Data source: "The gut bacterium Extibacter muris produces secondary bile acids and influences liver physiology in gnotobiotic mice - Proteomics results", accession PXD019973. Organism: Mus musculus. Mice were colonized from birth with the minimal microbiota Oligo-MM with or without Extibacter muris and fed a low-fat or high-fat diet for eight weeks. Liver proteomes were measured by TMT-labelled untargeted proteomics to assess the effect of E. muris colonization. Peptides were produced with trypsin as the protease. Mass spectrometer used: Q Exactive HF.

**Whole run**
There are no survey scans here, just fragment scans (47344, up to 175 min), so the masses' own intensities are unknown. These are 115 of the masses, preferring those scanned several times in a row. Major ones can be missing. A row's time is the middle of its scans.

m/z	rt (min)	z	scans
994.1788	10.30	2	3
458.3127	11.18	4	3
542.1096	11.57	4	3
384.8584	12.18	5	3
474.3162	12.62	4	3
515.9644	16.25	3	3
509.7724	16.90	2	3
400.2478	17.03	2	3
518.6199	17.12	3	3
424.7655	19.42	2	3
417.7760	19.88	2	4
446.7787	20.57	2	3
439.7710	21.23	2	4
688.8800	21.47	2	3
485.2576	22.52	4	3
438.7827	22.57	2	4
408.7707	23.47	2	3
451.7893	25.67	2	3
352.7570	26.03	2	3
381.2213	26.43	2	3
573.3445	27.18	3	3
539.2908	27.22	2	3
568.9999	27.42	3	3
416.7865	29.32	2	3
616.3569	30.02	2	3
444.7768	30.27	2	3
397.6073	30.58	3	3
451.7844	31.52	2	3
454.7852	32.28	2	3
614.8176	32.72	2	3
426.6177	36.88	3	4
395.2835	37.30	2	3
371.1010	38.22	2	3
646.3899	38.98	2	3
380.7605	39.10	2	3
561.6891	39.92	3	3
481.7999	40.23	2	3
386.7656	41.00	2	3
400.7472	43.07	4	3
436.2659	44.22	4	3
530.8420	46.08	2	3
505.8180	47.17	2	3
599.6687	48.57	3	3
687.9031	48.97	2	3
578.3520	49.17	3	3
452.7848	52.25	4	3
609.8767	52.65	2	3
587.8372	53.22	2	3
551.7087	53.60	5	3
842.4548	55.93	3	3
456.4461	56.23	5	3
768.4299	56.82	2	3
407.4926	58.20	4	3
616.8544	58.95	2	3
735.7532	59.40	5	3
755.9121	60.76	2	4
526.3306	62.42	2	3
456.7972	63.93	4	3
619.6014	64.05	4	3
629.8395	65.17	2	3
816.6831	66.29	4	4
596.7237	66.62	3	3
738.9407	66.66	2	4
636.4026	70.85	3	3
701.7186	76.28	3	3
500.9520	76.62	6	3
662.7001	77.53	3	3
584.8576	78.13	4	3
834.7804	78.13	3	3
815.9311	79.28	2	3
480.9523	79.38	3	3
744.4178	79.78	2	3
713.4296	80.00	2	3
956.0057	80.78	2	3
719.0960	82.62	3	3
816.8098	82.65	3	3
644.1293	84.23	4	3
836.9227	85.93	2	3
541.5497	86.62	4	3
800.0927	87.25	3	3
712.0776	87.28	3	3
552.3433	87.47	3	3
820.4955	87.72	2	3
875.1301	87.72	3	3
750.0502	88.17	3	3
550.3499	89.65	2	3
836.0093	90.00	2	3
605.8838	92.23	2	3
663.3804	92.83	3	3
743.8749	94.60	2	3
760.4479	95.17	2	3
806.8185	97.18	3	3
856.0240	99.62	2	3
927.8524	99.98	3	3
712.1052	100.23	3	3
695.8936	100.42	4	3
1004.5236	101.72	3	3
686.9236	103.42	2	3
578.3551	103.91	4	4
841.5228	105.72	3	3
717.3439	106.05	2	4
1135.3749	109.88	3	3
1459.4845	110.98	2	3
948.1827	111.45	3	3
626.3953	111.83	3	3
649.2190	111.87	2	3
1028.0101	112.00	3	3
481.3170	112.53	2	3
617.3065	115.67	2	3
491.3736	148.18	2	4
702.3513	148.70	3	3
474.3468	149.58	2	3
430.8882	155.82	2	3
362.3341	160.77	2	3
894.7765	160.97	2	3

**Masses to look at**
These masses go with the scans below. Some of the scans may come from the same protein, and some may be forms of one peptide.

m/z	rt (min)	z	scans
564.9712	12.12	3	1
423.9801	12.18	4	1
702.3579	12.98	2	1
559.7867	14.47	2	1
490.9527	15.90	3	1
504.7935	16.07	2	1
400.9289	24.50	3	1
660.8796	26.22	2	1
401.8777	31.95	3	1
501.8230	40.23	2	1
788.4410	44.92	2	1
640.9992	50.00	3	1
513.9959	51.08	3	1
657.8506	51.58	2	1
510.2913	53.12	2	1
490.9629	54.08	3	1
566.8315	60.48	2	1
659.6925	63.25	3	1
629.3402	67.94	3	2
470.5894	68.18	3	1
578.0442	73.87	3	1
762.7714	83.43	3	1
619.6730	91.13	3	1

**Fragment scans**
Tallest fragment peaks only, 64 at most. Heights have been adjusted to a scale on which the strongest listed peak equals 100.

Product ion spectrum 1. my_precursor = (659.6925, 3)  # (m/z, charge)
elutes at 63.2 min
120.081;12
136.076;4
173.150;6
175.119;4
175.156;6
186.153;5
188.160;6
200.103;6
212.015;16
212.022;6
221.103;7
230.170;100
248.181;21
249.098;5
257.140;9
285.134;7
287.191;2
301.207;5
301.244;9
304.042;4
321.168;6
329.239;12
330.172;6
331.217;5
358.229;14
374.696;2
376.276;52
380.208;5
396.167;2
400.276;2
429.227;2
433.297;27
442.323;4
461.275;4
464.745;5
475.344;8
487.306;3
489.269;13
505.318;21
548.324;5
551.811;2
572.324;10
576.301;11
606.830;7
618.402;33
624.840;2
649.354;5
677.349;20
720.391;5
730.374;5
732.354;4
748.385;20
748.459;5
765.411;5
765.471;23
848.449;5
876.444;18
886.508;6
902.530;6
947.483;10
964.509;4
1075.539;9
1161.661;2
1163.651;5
Shortlist:
  (tmt)-AGMSTAQAQHFLEK(tmt) (near certain, 99%)
Fragment assignments: 120.081 = immonium F, 200.103 = internal AQ, 230.170 = whole tag, 257.140 = internal HF-CO, 285.134 = internal HF, 301.207 = b(1), 358.229 = b(2), 376.276 = y(1), 461.275 = a(3), 487.306 = y(2)-H2O, 489.269 = b(3), 505.318 = y(2), 576.301 = b(4), 606.830 = y(8)-NH3^2, 618.402 = y(3), 649.354 = a(5), 677.349 = b(5), 720.391 = a(6), 730.374 = b(6)-H2O, 748.385 = b(6), 765.471 = y(4), 848.449 = a(7), 876.444 = b(7), 902.530 = y(5), 947.483 = b(8), 1075.539 = b(9)

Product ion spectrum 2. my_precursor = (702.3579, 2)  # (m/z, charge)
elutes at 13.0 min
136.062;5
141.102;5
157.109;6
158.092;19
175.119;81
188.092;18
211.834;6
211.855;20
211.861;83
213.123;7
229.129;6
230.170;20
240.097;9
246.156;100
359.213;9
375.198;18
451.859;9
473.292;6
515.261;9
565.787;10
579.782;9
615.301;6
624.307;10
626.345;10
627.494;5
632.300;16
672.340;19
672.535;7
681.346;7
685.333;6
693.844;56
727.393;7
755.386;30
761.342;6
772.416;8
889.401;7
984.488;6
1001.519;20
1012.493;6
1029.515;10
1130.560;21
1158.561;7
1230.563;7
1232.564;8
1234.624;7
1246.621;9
Shortlist:
  (tmt)-ERQEQEEAR (near certain, 99%)
Fragment assignments: 157.109 = y(1)-H2O, 158.092 = y(1)-NH3, 175.119 = y(1), 229.129 = y(2)-NH3, 230.170 = whole tag, 246.156 = y(2), 359.213 = b(1), 375.198 = y(3), 515.261 = b(6)^2, 579.782 = b(7)^2, 615.301 = b(8)^2, 626.345 = b(3)-NH3, 632.300 = y(5), 693.844 = p-NH3^2, 755.386 = b(4)-NH3, 761.342 = y(6), 772.416 = b(4), 889.401 = y(7), 1001.519 = a(6), 1012.493 = b(6)-NH3, 1029.515 = b(6), 1130.560 = a(7), 1158.561 = b(7)

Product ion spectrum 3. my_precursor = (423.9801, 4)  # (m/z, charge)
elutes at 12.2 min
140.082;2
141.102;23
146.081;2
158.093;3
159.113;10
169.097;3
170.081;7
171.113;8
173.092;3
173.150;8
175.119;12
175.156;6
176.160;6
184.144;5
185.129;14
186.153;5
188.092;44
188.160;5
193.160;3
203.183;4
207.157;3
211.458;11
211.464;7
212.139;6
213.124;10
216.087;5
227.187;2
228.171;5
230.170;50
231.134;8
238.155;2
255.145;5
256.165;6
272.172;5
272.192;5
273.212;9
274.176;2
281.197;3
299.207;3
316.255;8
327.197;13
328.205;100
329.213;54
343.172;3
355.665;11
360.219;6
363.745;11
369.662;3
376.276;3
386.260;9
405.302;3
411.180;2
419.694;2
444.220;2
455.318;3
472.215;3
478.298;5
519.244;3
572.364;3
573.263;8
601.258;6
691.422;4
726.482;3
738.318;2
Shortlist:
  ADREEHTQPK(tmt)PR (very likely, 90%)
Fragment assignments: 158.093 = y(1)-NH3, 175.119 = y(1), 230.170 = whole tag, 255.145 = y(2)-NH3, 272.172 = y(2), 343.172 = b(3), 363.745 = y(4)^2, 369.662 = b(6)^2, 411.180 = b(7)-H2O^2, 444.220 = a(4), 472.215 = b(4), 478.298 = y(6)^2, 573.263 = a(5), 601.258 = b(5), 726.482 = y(4), 738.318 = b(6)

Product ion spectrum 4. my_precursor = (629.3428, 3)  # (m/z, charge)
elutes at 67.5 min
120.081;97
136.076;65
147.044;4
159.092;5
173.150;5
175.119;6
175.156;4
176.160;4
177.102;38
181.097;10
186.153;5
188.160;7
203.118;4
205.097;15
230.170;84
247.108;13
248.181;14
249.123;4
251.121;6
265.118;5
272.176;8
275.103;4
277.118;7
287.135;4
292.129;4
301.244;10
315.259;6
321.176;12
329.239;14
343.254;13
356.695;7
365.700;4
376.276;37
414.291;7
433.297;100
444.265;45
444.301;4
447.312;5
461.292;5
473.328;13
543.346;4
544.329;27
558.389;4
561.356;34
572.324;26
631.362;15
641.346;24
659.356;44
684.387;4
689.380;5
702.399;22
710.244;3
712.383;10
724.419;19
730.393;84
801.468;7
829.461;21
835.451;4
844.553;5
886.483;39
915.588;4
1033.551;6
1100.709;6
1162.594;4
Shortlist:
  (tmt)-VDQSAVGFEYQGK(tmt) (near certain, 99%)
Fragment assignments: 120.081 = immonium F, 136.076 = immonium Y, 177.102 = internal GF-CO, 205.097 = internal GF, 230.170 = whole tag, 249.123 = internal FE-CO, 277.118 = internal FE, 287.135 = internal QSA, 292.129 = internal YQ, 301.244 = a(1), 329.239 = b(1), 376.276 = y(1), 433.297 = y(2), 444.265 = b(2), 543.346 = y(3)-H2O, 544.329 = a(3), 561.356 = y(3), 572.324 = b(3), 631.362 = a(4), 641.346 = b(4)-H2O, 659.356 = b(4), 702.399 = a(5), 712.383 = b(5)-H2O, 724.419 = y(4), 730.393 = b(5), 801.468 = a(6), 829.461 = b(6), 835.451 = y(5)-H2O, 886.483 = b(7), 1033.551 = b(8), 1162.594 = b(9)

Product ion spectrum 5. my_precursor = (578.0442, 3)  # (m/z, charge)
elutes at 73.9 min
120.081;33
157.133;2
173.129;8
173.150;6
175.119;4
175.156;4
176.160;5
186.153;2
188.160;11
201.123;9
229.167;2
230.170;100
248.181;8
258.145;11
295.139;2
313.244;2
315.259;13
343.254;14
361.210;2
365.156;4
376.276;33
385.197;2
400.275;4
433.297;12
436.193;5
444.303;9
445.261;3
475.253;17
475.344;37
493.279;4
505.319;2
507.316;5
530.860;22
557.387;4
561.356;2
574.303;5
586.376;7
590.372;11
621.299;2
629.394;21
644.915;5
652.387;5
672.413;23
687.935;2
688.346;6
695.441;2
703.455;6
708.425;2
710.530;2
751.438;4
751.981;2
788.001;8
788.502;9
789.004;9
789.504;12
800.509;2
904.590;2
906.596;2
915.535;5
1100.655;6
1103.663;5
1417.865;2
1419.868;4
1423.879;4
Shortlist:
  (tmt)-LTLDK(tmt)LDVK(tmt) (near certain, 99%)
Fragment assignments: 230.170 = whole tag, 315.259 = a(1), 343.254 = b(1), 376.276 = y(1), 444.303 = b(2), 475.344 = y(2), 530.860 = y(5)^2, 557.387 = b(3), 586.376 = internal LDK(tmt), 590.372 = y(3), 629.394 = b(7)^2, 644.915 = y(7)^2, 672.413 = b(4), 695.441 = y(8)^2, 703.455 = y(4)

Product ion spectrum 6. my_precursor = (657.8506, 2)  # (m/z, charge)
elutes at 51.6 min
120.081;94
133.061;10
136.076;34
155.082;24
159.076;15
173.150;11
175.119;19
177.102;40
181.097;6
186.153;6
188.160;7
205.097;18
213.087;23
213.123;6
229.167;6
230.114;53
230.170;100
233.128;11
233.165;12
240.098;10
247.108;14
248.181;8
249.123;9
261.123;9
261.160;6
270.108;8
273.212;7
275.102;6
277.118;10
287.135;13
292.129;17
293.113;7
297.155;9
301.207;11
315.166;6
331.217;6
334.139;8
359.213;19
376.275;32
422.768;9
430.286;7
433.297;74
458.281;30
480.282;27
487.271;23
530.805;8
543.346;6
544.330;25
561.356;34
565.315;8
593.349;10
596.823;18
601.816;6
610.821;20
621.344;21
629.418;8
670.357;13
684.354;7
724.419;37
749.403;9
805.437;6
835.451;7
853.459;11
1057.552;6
Relative to scan 4, the neutral mass is about 571.32 Da lighter. Shared peaks include scan 4's y(1), y(2), y(3) and y(4). Moved by the same mass: that scan's b(5) to 159.076 (b(2) here), b(7) to 315.166 (b(4) here).
Shortlist:
  SAVGFEYQGK(tmt) (near certain, 99%)
Fragment assignments: 120.081 = immonium F, 136.076 = immonium Y, 159.076 = b(2), 230.170 = whole tag, 297.155 = b(4)-H2O, 315.166 = b(4), 334.139 = internal GFE, 376.275 = y(1), 433.297 = y(2), 543.346 = y(3)-H2O, 544.330 = y(3)-NH3, 561.356 = y(3), 724.419 = y(4), 835.451 = y(5)-H2O, 853.459 = y(5), 1057.552 = y(7)

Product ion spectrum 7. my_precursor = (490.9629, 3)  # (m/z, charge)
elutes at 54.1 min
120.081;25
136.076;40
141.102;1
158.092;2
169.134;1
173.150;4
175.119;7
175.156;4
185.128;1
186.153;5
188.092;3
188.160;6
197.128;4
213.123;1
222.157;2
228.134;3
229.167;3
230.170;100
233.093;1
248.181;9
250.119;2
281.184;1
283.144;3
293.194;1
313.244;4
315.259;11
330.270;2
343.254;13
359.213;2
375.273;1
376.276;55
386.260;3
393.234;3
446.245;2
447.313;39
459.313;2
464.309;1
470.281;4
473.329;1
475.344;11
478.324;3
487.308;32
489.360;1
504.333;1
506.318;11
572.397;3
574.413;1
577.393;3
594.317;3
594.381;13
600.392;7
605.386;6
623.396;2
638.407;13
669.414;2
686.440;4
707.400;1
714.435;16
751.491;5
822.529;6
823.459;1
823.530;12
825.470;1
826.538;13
Shortlist:
  K(tmt)ELNYFAK(tmt) (likely, 80%)
  (tmt)-KELNYFAK(tmt) (long shot, 5%)
The fragments leave the site open.
Fragment assignments, assuming the first: 120.081 = immonium F, 136.076 = immonium Y, 228.134 = internal LN, 230.170 = whole tag, 330.270 = a(1), 376.276 = y(1), 447.313 = y(2), 459.313 = a(2), 470.281 = b(2)-NH3, 487.308 = b(2), 572.397 = a(3), 594.381 = y(3), 600.392 = b(3), 686.440 = a(4), 714.435 = b(4)

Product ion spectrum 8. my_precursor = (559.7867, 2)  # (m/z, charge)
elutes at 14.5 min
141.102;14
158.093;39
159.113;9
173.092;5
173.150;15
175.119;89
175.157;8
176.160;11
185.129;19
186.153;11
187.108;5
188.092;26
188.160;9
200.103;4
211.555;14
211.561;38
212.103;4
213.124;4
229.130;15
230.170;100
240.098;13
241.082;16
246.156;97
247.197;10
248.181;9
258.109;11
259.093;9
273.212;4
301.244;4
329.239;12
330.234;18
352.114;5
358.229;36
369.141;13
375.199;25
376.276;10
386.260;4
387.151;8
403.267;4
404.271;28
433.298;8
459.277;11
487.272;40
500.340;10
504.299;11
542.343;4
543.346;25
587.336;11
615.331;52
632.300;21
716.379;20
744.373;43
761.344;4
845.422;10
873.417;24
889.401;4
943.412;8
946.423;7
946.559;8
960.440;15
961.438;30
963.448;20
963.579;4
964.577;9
Against scan 2, the neutral mass is about 285.14 Da lighter. Shared peaks include that scan's y(1), y(2), y(3), y(5) and y(6). Moved by the same mass: that scan's b(4) to 487.272 (b(2) here), b(6) to 744.373 (b(4) here), b(7) to 873.417 (b(5) here).
Shortlist:
  (tmt)-QEQEEAR (near certain, 99%)
Fragment assignments: 158.093 = y(1)-NH3, 175.119 = y(1), 229.130 = y(2)-NH3, 230.170 = whole tag, 240.098 = internal EQ-H2O, 241.082 = internal EE-H2O, 246.156 = y(2), 258.109 = internal EQ, 259.093 = internal EE, 330.234 = a(1), 358.229 = b(1), 369.141 = internal EQE-H2O, 375.199 = y(3), 387.151 = internal EQE, 459.277 = a(2), 487.272 = b(2), 587.336 = a(3), 615.331 = b(3), 632.300 = y(5), 716.379 = a(4), 744.373 = b(4), 761.344 = y(6), 845.422 = a(5), 873.417 = b(5)

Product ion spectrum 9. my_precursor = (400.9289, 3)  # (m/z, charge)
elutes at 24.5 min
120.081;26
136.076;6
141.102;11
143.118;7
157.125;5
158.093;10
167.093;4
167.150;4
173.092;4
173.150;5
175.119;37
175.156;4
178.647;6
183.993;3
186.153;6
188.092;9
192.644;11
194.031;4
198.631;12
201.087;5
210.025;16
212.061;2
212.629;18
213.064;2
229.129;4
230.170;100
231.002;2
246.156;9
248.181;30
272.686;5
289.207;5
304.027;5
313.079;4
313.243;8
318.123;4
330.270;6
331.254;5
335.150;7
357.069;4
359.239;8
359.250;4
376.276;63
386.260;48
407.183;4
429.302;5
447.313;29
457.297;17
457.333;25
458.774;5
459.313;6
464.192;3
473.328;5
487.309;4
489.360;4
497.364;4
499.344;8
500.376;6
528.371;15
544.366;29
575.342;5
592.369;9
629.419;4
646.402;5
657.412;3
Shortlist:
  VK(tmt)AEPAK(tmt) (very likely, 95%)
Fragment assignments: 230.170 = whole tag, 272.686 = y(3)^2, 359.250 = y(1)-NH3, 376.276 = y(1), 429.302 = y(2)-H2O, 447.313 = y(2), 457.333 = b(2), 500.376 = a(3), 528.371 = b(3), 544.366 = y(3), 629.419 = a(4), 657.412 = b(4)

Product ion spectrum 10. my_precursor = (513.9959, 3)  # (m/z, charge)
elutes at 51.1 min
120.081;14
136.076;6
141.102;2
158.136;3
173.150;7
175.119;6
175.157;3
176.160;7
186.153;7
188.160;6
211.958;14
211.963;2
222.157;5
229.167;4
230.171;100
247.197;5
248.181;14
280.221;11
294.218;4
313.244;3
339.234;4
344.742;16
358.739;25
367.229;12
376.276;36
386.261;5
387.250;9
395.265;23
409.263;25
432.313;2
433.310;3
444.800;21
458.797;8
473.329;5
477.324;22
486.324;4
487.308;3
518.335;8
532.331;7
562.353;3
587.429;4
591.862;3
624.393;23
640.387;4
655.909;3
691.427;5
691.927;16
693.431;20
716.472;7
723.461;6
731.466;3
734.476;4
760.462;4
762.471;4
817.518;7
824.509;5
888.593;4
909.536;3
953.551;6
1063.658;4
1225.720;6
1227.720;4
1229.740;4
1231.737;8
Shortlist:
  (tmt)-EK(tmt)VTFTK(tmt) (toss-up, 40%)
  (tmt)-K(tmt)EVTFTK(tmt) (long shot, 25%)
  (tmt)-EK(tmt)TVFTK(tmt) (long shot, 25%)
The order of two neighbouring residues is in doubt.
Fragment assignments, assuming the first: 120.081 = immonium F, 230.171 = whole tag, 358.739 = b(2)^2, 376.276 = y(1), 458.797 = b(4)^2, 477.324 = y(2), 532.331 = b(5)^2, 624.393 = y(3), 716.472 = b(2), 824.509 = y(5), 1063.658 = b(5)

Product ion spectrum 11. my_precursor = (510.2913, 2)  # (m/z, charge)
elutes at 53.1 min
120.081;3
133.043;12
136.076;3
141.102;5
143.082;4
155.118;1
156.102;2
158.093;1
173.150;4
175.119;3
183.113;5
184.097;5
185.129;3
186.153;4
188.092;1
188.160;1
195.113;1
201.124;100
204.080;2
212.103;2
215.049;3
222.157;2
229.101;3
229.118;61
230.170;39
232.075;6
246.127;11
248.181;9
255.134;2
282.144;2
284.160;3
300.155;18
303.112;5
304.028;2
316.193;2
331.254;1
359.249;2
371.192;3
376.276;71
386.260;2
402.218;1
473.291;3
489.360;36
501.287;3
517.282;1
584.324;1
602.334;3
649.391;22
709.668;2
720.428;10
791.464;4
Shortlist:
  DLAAC(cam)IK(tmt) (near certain, 98%)
Fragment assignments: 133.043 = immonium C(cam), 143.082 = internal AA, 185.129 = internal LA, 201.124 = a(2), 204.080 = internal AC(cam)-CO, 229.118 = b(2), 230.170 = whole tag, 232.075 = internal AC(cam), 282.144 = b(3)-H2O, 300.155 = b(3), 303.112 = internal AAC(cam), 359.249 = y(1)-NH3, 371.192 = b(4), 376.276 = y(1), 489.360 = y(2), 501.287 = p-H2O^2, 649.391 = y(3), 720.428 = y(4), 791.464 = y(5)

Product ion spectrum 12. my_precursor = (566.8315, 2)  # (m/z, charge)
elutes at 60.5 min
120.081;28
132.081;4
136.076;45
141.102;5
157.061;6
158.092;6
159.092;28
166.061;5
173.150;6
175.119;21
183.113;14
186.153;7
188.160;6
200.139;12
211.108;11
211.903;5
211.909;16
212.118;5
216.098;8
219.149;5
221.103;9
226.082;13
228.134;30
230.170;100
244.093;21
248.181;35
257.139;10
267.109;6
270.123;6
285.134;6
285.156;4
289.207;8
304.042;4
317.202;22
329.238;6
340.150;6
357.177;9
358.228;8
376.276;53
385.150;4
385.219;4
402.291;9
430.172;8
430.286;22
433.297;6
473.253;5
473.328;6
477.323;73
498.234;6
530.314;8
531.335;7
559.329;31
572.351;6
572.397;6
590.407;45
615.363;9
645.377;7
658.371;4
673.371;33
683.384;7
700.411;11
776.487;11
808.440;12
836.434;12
Shortlist:
  INEWLTK(tmt) (near certain, 98%)
Fragment assignments: 159.092 = immonium W, 200.139 = a(2), 211.108 = b(2)-NH3, 228.134 = b(2), 230.170 = whole tag, 340.150 = b(3)-NH3, 357.177 = b(3), 376.276 = y(1), 430.172 = internal NEW, 477.323 = y(2), 572.397 = y(3)-H2O, 590.407 = y(3), 776.487 = y(4)

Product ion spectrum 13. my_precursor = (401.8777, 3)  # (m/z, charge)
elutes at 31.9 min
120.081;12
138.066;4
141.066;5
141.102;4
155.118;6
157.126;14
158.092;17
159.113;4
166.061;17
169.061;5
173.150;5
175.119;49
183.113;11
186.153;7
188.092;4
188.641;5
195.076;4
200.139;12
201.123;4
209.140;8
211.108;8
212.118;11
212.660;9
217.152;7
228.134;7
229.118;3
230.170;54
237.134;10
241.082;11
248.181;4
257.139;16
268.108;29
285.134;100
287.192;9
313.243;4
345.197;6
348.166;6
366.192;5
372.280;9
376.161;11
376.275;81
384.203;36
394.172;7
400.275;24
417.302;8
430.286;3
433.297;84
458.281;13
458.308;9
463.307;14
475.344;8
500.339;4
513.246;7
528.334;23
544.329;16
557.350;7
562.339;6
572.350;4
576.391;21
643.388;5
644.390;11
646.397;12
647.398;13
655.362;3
Shortlist:
  FHVEEEGK(tmt) (near certain, 99%)
Fragment assignments: 120.081 = immonium F, 188.641 = y(1)^2, 201.123 = internal VE-CO, 209.140 = internal HV-CO, 211.108 = internal VE-H2O, 217.152 = y(2)^2, 229.118 = internal VE, 230.170 = whole tag, 237.134 = internal HV, 257.139 = a(2), 285.134 = b(2), 366.192 = b(3)-H2O, 376.275 = y(1), 384.203 = b(3), 433.297 = y(2), 513.246 = b(4), 544.329 = y(3)-H2O, 562.339 = y(3)

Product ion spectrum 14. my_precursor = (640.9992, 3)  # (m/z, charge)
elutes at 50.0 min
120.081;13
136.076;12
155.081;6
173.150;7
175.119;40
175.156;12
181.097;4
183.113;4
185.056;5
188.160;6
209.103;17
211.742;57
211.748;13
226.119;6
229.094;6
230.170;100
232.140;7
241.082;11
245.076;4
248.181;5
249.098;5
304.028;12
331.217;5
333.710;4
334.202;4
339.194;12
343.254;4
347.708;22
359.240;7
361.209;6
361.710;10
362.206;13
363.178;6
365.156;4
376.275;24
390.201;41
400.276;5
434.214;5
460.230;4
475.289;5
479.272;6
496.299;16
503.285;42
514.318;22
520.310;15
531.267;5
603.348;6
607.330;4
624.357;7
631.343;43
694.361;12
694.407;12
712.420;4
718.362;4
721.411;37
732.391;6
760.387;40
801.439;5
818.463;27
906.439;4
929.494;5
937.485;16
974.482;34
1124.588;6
Shortlist:
  (tmt)-C(cam)LQEVDEPPQHALR (near certain, 99%)
Fragment assignments: 175.119 = y(1), 209.103 = internal HA, 226.119 = internal PQ, 230.170 = whole tag, 245.076 = internal DE, 359.240 = y(3), 361.209 = y(6)^2, 362.206 = a(1), 363.178 = internal PQH, 390.201 = b(1), 434.214 = internal PQHA, 460.230 = internal PPQH, 475.289 = a(2), 479.272 = y(4)-NH3, 496.299 = y(4), 503.285 = b(2), 531.267 = internal PPQHA, 603.348 = a(3), 607.330 = y(5)-NH3, 624.357 = y(5), 631.343 = b(3), 721.411 = y(6), 732.391 = a(4), 760.387 = b(4), 801.439 = y(7)-NH3, 818.463 = y(7), 929.494 = y(8)-H2O, 974.482 = b(6)

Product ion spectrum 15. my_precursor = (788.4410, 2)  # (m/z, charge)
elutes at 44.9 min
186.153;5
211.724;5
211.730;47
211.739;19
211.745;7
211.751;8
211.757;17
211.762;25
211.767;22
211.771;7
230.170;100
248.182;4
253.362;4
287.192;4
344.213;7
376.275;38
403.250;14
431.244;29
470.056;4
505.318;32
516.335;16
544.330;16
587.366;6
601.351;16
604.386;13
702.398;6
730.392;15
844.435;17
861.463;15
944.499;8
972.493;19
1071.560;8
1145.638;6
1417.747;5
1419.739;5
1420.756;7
Shortlist:
  (tmt)-GGSLGENQVEK(tmt) (near certain, 99%)
Fragment assignments: 230.170 = whole tag, 287.192 = b(1), 344.213 = b(2), 376.275 = y(1), 403.250 = a(3), 431.244 = b(3), 505.318 = y(2), 516.335 = a(4), 544.330 = b(4), 601.351 = b(5), 604.386 = y(3), 702.398 = a(6), 730.392 = b(6), 844.435 = b(7), 944.499 = a(8), 972.493 = b(8), 1071.560 = b(9), 1145.638 = y(8)

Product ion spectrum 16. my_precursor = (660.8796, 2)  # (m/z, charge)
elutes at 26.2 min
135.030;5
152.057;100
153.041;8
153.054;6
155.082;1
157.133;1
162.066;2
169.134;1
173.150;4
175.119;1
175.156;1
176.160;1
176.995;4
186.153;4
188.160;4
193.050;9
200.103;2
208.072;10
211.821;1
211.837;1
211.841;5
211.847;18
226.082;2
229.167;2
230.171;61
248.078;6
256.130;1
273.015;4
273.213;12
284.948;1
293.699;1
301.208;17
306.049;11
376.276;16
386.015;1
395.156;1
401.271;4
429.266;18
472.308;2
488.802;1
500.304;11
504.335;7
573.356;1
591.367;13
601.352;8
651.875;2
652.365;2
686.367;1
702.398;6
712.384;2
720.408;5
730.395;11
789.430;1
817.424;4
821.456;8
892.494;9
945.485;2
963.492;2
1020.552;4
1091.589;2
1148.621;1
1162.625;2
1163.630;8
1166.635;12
Shortlist:
  (tmt)-AQATESQK(tmt) (near certain, 99%)
Fragment assignments: 230.171 = whole tag, 273.213 = a(1), 301.208 = b(1), 376.276 = y(1), 401.271 = a(2), 429.266 = b(2), 472.308 = a(3), 500.304 = b(3), 504.335 = y(2), 573.356 = y(3)-H2O, 591.367 = y(3), 601.352 = b(4), 651.875 = p-H2O^2, 652.365 = p-NH3^2, 702.398 = y(4)-H2O, 712.384 = b(5)-H2O, 720.408 = y(4), 730.395 = b(5), 789.430 = a(6), 817.424 = b(6), 821.456 = y(5), 892.494 = y(6), 945.485 = b(7), 1020.552 = y(7)

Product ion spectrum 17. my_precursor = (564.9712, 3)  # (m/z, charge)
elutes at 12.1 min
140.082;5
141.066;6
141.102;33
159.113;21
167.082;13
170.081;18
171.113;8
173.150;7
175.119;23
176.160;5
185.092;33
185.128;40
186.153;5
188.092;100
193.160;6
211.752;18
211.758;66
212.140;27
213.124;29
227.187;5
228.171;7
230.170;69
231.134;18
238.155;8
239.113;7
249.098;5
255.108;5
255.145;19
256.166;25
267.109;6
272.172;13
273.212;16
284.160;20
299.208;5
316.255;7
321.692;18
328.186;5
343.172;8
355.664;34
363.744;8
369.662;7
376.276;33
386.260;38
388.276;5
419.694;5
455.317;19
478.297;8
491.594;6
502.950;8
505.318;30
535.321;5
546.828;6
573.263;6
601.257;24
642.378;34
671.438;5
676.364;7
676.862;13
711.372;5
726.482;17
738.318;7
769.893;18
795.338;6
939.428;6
The same neutral mass as scan 3, at another charge and at about the same time. Shared peaks include scan 3's b(5), b(6), b(6)^2, y(1), y(2), y(4), y(4)^2 and y(6)^2.
Shortlist:
  ADREEHTQPK(tmt)PR (likely, 80%)
  another sequence or form (long shot, 20%)
Fragment assignments: 175.119 = y(1), 230.170 = whole tag, 255.145 = y(2)-NH3, 272.172 = y(2), 343.172 = b(3), 363.744 = y(4)^2, 369.662 = b(6)^2, 478.297 = y(6)^2, 502.950 = y(10)^3, 546.828 = y(7)^2, 573.263 = a(5), 601.257 = b(5), 711.372 = b(10)^2, 726.482 = y(4), 738.318 = b(6)

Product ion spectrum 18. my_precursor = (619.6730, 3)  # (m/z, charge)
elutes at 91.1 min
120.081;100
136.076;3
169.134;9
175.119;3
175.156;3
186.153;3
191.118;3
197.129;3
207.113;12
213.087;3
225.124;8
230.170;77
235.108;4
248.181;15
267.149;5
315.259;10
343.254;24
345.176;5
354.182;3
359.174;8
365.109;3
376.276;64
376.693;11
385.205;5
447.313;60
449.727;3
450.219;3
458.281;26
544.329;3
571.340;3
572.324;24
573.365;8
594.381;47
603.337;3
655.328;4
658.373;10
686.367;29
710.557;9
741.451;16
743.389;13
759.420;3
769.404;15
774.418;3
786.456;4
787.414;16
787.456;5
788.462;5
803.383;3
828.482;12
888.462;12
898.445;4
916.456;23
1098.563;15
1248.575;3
Shortlist:
  (tmt)-LDNNTELSFFAK(tmt) (very likely, 90%)
Fragment assignments: 120.081 = immonium F, 207.113 = internal SF-CO, 230.170 = whole tag, 235.108 = internal SF, 315.259 = a(1), 343.254 = b(1), 376.276 = y(1), 447.313 = y(2), 458.281 = b(2), 544.329 = a(3), 572.324 = b(3), 594.381 = y(3), 658.373 = a(4), 686.367 = b(4), 741.451 = y(4), 759.420 = a(5), 769.404 = b(5)-H2O, 787.414 = b(5), 828.482 = y(5), 888.462 = a(6), 898.445 = b(6)-H2O, 916.456 = b(6), 1098.563 = b(8)-H2O

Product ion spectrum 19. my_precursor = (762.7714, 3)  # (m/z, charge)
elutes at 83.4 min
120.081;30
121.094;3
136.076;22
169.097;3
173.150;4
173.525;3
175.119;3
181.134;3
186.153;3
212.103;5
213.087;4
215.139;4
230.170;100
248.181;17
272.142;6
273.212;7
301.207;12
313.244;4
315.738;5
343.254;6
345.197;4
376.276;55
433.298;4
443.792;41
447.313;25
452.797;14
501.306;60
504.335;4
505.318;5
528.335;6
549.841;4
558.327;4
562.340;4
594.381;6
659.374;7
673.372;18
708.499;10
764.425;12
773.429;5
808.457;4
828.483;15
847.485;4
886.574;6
Against scan 18, the neutral mass is about 429.30 Da heavier. Shared peaks include scan 18's y(1), y(2), y(3) and y(5).
Shortlist:
  (tmt)-AK(tmt)LDN(deam)NTELSFFAK(tmt) (very likely, 90%)
  (tmt)-AK(tmt)LDNN(deam)TELSFFAK(tmt) (long shot, 5%)
The fragments leave the site open.
Fragment assignments, assuming the first: 120.081 = immonium F, 230.170 = whole tag, 273.212 = a(1), 301.207 = b(1), 376.276 = y(1), 443.792 = b(4)^2, 447.313 = y(2), 501.306 = b(5)^2, 558.327 = b(6)^2, 594.381 = y(3), 673.372 = b(8)^2, 764.425 = b(10)-H2O^2, 773.429 = b(10)^2, 828.483 = y(5), 886.574 = b(4)

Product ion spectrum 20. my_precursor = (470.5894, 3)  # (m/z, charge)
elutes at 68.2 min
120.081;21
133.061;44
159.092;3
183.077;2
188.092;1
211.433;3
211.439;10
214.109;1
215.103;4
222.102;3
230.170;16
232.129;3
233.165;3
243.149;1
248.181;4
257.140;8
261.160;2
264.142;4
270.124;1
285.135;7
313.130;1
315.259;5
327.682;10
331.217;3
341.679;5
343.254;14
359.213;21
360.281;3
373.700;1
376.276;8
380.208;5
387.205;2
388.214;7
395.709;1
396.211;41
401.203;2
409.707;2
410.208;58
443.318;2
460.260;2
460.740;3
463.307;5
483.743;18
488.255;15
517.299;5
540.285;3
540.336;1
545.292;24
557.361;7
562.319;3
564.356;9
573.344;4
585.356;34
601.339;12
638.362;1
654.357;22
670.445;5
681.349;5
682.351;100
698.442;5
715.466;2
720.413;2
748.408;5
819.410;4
Shortlist:
  (tmt)-EWHHFLVVN (near certain, 99%)
Fragment assignments: 120.081 = immonium F, 133.061 = y(1), 159.092 = immonium W, 215.103 = y(2)-NH3, 230.170 = whole tag, 232.129 = y(2), 233.165 = internal FL-CO, 257.140 = internal HF-CO, 261.160 = internal FL, 285.135 = internal HF, 331.217 = a(1), 341.679 = b(3)^2, 359.213 = b(1), 401.203 = b(4)-H2O^2, 410.208 = b(4)^2, 483.743 = b(5)^2, 517.299 = a(2), 540.285 = b(6)^2, 545.292 = b(2), 654.357 = a(3), 682.351 = b(3), 819.410 = b(4)

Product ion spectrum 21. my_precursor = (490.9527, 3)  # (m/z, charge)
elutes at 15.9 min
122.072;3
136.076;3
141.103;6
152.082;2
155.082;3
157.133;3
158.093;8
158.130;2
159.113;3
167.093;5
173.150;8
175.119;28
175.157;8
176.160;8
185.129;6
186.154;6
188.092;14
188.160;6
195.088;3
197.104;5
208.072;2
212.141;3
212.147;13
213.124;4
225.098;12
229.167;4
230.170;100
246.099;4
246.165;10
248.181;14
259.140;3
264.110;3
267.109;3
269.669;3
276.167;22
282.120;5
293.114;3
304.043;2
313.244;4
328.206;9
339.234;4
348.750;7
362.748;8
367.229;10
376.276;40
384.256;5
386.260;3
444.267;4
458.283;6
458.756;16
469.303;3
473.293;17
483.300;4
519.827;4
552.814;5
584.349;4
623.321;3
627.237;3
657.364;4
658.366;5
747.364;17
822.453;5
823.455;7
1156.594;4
Shortlist:
  (tmt)-HK(tmt)PGSTETR (near certain, 99%)
Fragment assignments: 158.093 = y(1)-NH3, 175.119 = y(1), 230.170 = whole tag, 259.140 = y(2)-NH3, 276.167 = y(2), 339.234 = a(1), 362.748 = b(2)^2, 367.229 = b(1), 483.300 = b(5)^2, 552.814 = y(8)^2, 747.364 = y(7)

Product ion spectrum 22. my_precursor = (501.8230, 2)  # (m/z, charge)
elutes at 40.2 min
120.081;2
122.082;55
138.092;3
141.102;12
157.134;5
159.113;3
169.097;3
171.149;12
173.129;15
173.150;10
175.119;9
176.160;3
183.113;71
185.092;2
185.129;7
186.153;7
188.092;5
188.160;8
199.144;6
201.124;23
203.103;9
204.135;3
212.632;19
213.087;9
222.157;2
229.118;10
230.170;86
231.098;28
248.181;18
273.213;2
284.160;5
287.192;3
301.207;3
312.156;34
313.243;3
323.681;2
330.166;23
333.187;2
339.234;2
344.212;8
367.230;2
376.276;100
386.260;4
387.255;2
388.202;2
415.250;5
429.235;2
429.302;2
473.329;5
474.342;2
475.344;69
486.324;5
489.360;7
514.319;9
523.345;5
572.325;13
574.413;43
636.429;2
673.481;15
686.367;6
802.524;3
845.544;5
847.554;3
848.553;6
Shortlist:
  VTEVVVK(tmt) (near certain, 98%)
Fragment assignments: 171.149 = internal VV-CO, 173.129 = a(2), 183.113 = b(2)-H2O, 199.144 = internal VV, 201.124 = b(2), 203.103 = internal TE-CO, 213.087 = internal TE-H2O, 229.118 = internal EV, 230.170 = whole tag, 231.098 = internal TE, 312.156 = b(3)-H2O, 330.166 = b(3), 376.276 = y(1), 429.235 = b(4), 475.344 = y(2), 574.413 = y(3), 673.481 = y(4), 802.524 = y(5)

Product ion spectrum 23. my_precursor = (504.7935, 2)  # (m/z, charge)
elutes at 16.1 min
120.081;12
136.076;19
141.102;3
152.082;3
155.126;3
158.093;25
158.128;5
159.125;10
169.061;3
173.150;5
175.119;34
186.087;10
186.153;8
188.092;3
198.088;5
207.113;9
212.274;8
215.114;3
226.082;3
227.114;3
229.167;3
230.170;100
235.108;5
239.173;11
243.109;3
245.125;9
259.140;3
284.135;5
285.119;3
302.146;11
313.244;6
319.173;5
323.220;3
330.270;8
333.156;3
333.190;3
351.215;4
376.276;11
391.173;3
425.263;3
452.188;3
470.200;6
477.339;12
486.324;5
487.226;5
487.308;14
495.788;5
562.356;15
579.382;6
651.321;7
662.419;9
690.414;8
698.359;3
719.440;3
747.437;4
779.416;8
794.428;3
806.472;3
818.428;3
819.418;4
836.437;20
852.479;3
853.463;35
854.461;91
Shortlist:
  (tmt)-KFGQGSR (long shot, 30%)
  K(tmt)FGQGSR (long shot, 25%)
  another sequence or form (toss-up, 45%)
The fragments leave the site open.
Fragment assignments, assuming the first: 120.081 = immonium F, 158.093 = y(1)-NH3, 175.119 = y(1), 215.114 = y(4)-H2O^2, 230.170 = whole tag, 243.109 = internal GQG, 245.125 = y(2)-NH3, 302.146 = y(3)-NH3, 319.173 = y(3), 330.270 = a(1), 333.156 = internal FGQ, 477.339 = a(2), 487.226 = y(5)-NH3, 495.788 = p-H2O^2, 562.356 = b(3), 651.321 = y(6), 662.419 = a(4), 690.414 = b(4), 719.440 = a(5), 747.437 = b(5)

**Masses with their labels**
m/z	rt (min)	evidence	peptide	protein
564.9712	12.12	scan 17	ADREEHTQPK(tmt)PR (uncertain)	Lima1, if the peptide is right
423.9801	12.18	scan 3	ADREEHTQPK(tmt)PR	Lima1
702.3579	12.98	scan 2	(tmt)-ERQEQEEAR	Cttn
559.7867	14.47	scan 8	(tmt)-QEQEEAR	Cttn
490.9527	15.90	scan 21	(tmt)-HK(tmt)PGSTETR	Ssb
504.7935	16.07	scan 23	(tmt)-KFGQGSR (only a guess)	Rps29, if the peptide is right
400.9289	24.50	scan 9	VK(tmt)AEPAK(tmt)	Pgk1
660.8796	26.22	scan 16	(tmt)-AQATESQK(tmt)	Lima1
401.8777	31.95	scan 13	FHVEEEGK(tmt)	Pgk1 (or a close relative)
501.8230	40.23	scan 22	VTEVVVK(tmt)	Clu
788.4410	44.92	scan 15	(tmt)-GGSLGENQVEK(tmt)	Cald1
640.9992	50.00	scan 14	(tmt)-C(cam)LQEVDEPPQHALR	Pebp1
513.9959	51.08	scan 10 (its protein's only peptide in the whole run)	(tmt)-EK(tmt)VTFTK(tmt) (only a guess)	Syt16, if the peptide is right (rests on one peptide)
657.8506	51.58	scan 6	SAVGFEYQGK(tmt)	Cttn
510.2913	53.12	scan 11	DLAAC(cam)IK(tmt)	Idh1
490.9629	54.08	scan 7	K(tmt)ELNYFAK(tmt) (site uncertain)	Pgk1
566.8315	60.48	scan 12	INEWLTK(tmt)	Cald1
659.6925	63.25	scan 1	(tmt)-AGMSTAQAQHFLEK(tmt)	Gstk1
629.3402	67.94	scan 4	(tmt)-VDQSAVGFEYQGK(tmt)	Cttn
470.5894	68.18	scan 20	(tmt)-EWHHFLVVN	Pebp1 (or a close relative)
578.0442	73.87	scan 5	(tmt)-LTLDK(tmt)LDVK(tmt)	Pgk1
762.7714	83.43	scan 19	(tmt)-AK(tmt)LDN(deam)NTELSFFAK(tmt) (site uncertain)	Idh1
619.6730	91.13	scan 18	(tmt)-LDNNTELSFFAK(tmt)	Idh1

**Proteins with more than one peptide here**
- Scans 2, 4, 6 and 8: 4 peptides of Src substrate cortactin (Cttn, Q60598). These scans cover residues 132-144 and 380-388 of its 546 residues.
- Scans 3 and 16: 2 peptides of LIM domain and actin-binding protein 1 (Lima1, Q9ERG0). These scans cover residues 118-129 and 153-160 of its 753 residues. Scan 17 may belong here too.
- Scans 5, 7, 9 and 13: 4 peptides of Phosphoglycerate kinase 1 (Pgk1, P09411). These scans cover residues 7-15, 124-131, 140-146 and 192-199 of its 417 residues. 1 of the peptides could also come from a close relative.
- Scans 11, 18 and 19: 3 peptides of Isocitrate dehydrogenase [NADP] cytoplasmic (Idh1, O88844). These scans cover residues 344-357 and 375-381 of its 414 residues.
- Scans 12 and 15: 2 peptides of Caldesmon 1 (Cald1, E9QA15). These scans cover residues 198-208 and 721-727 of its 768 residues.
- Scans 14 and 20: 2 peptides of Phosphatidylethanolamine-binding protein 1 (Pebp1, P70296). These scans cover residues 13-26 and 83-91 of its 187 residues. 1 of the peptides could also come from a close relative.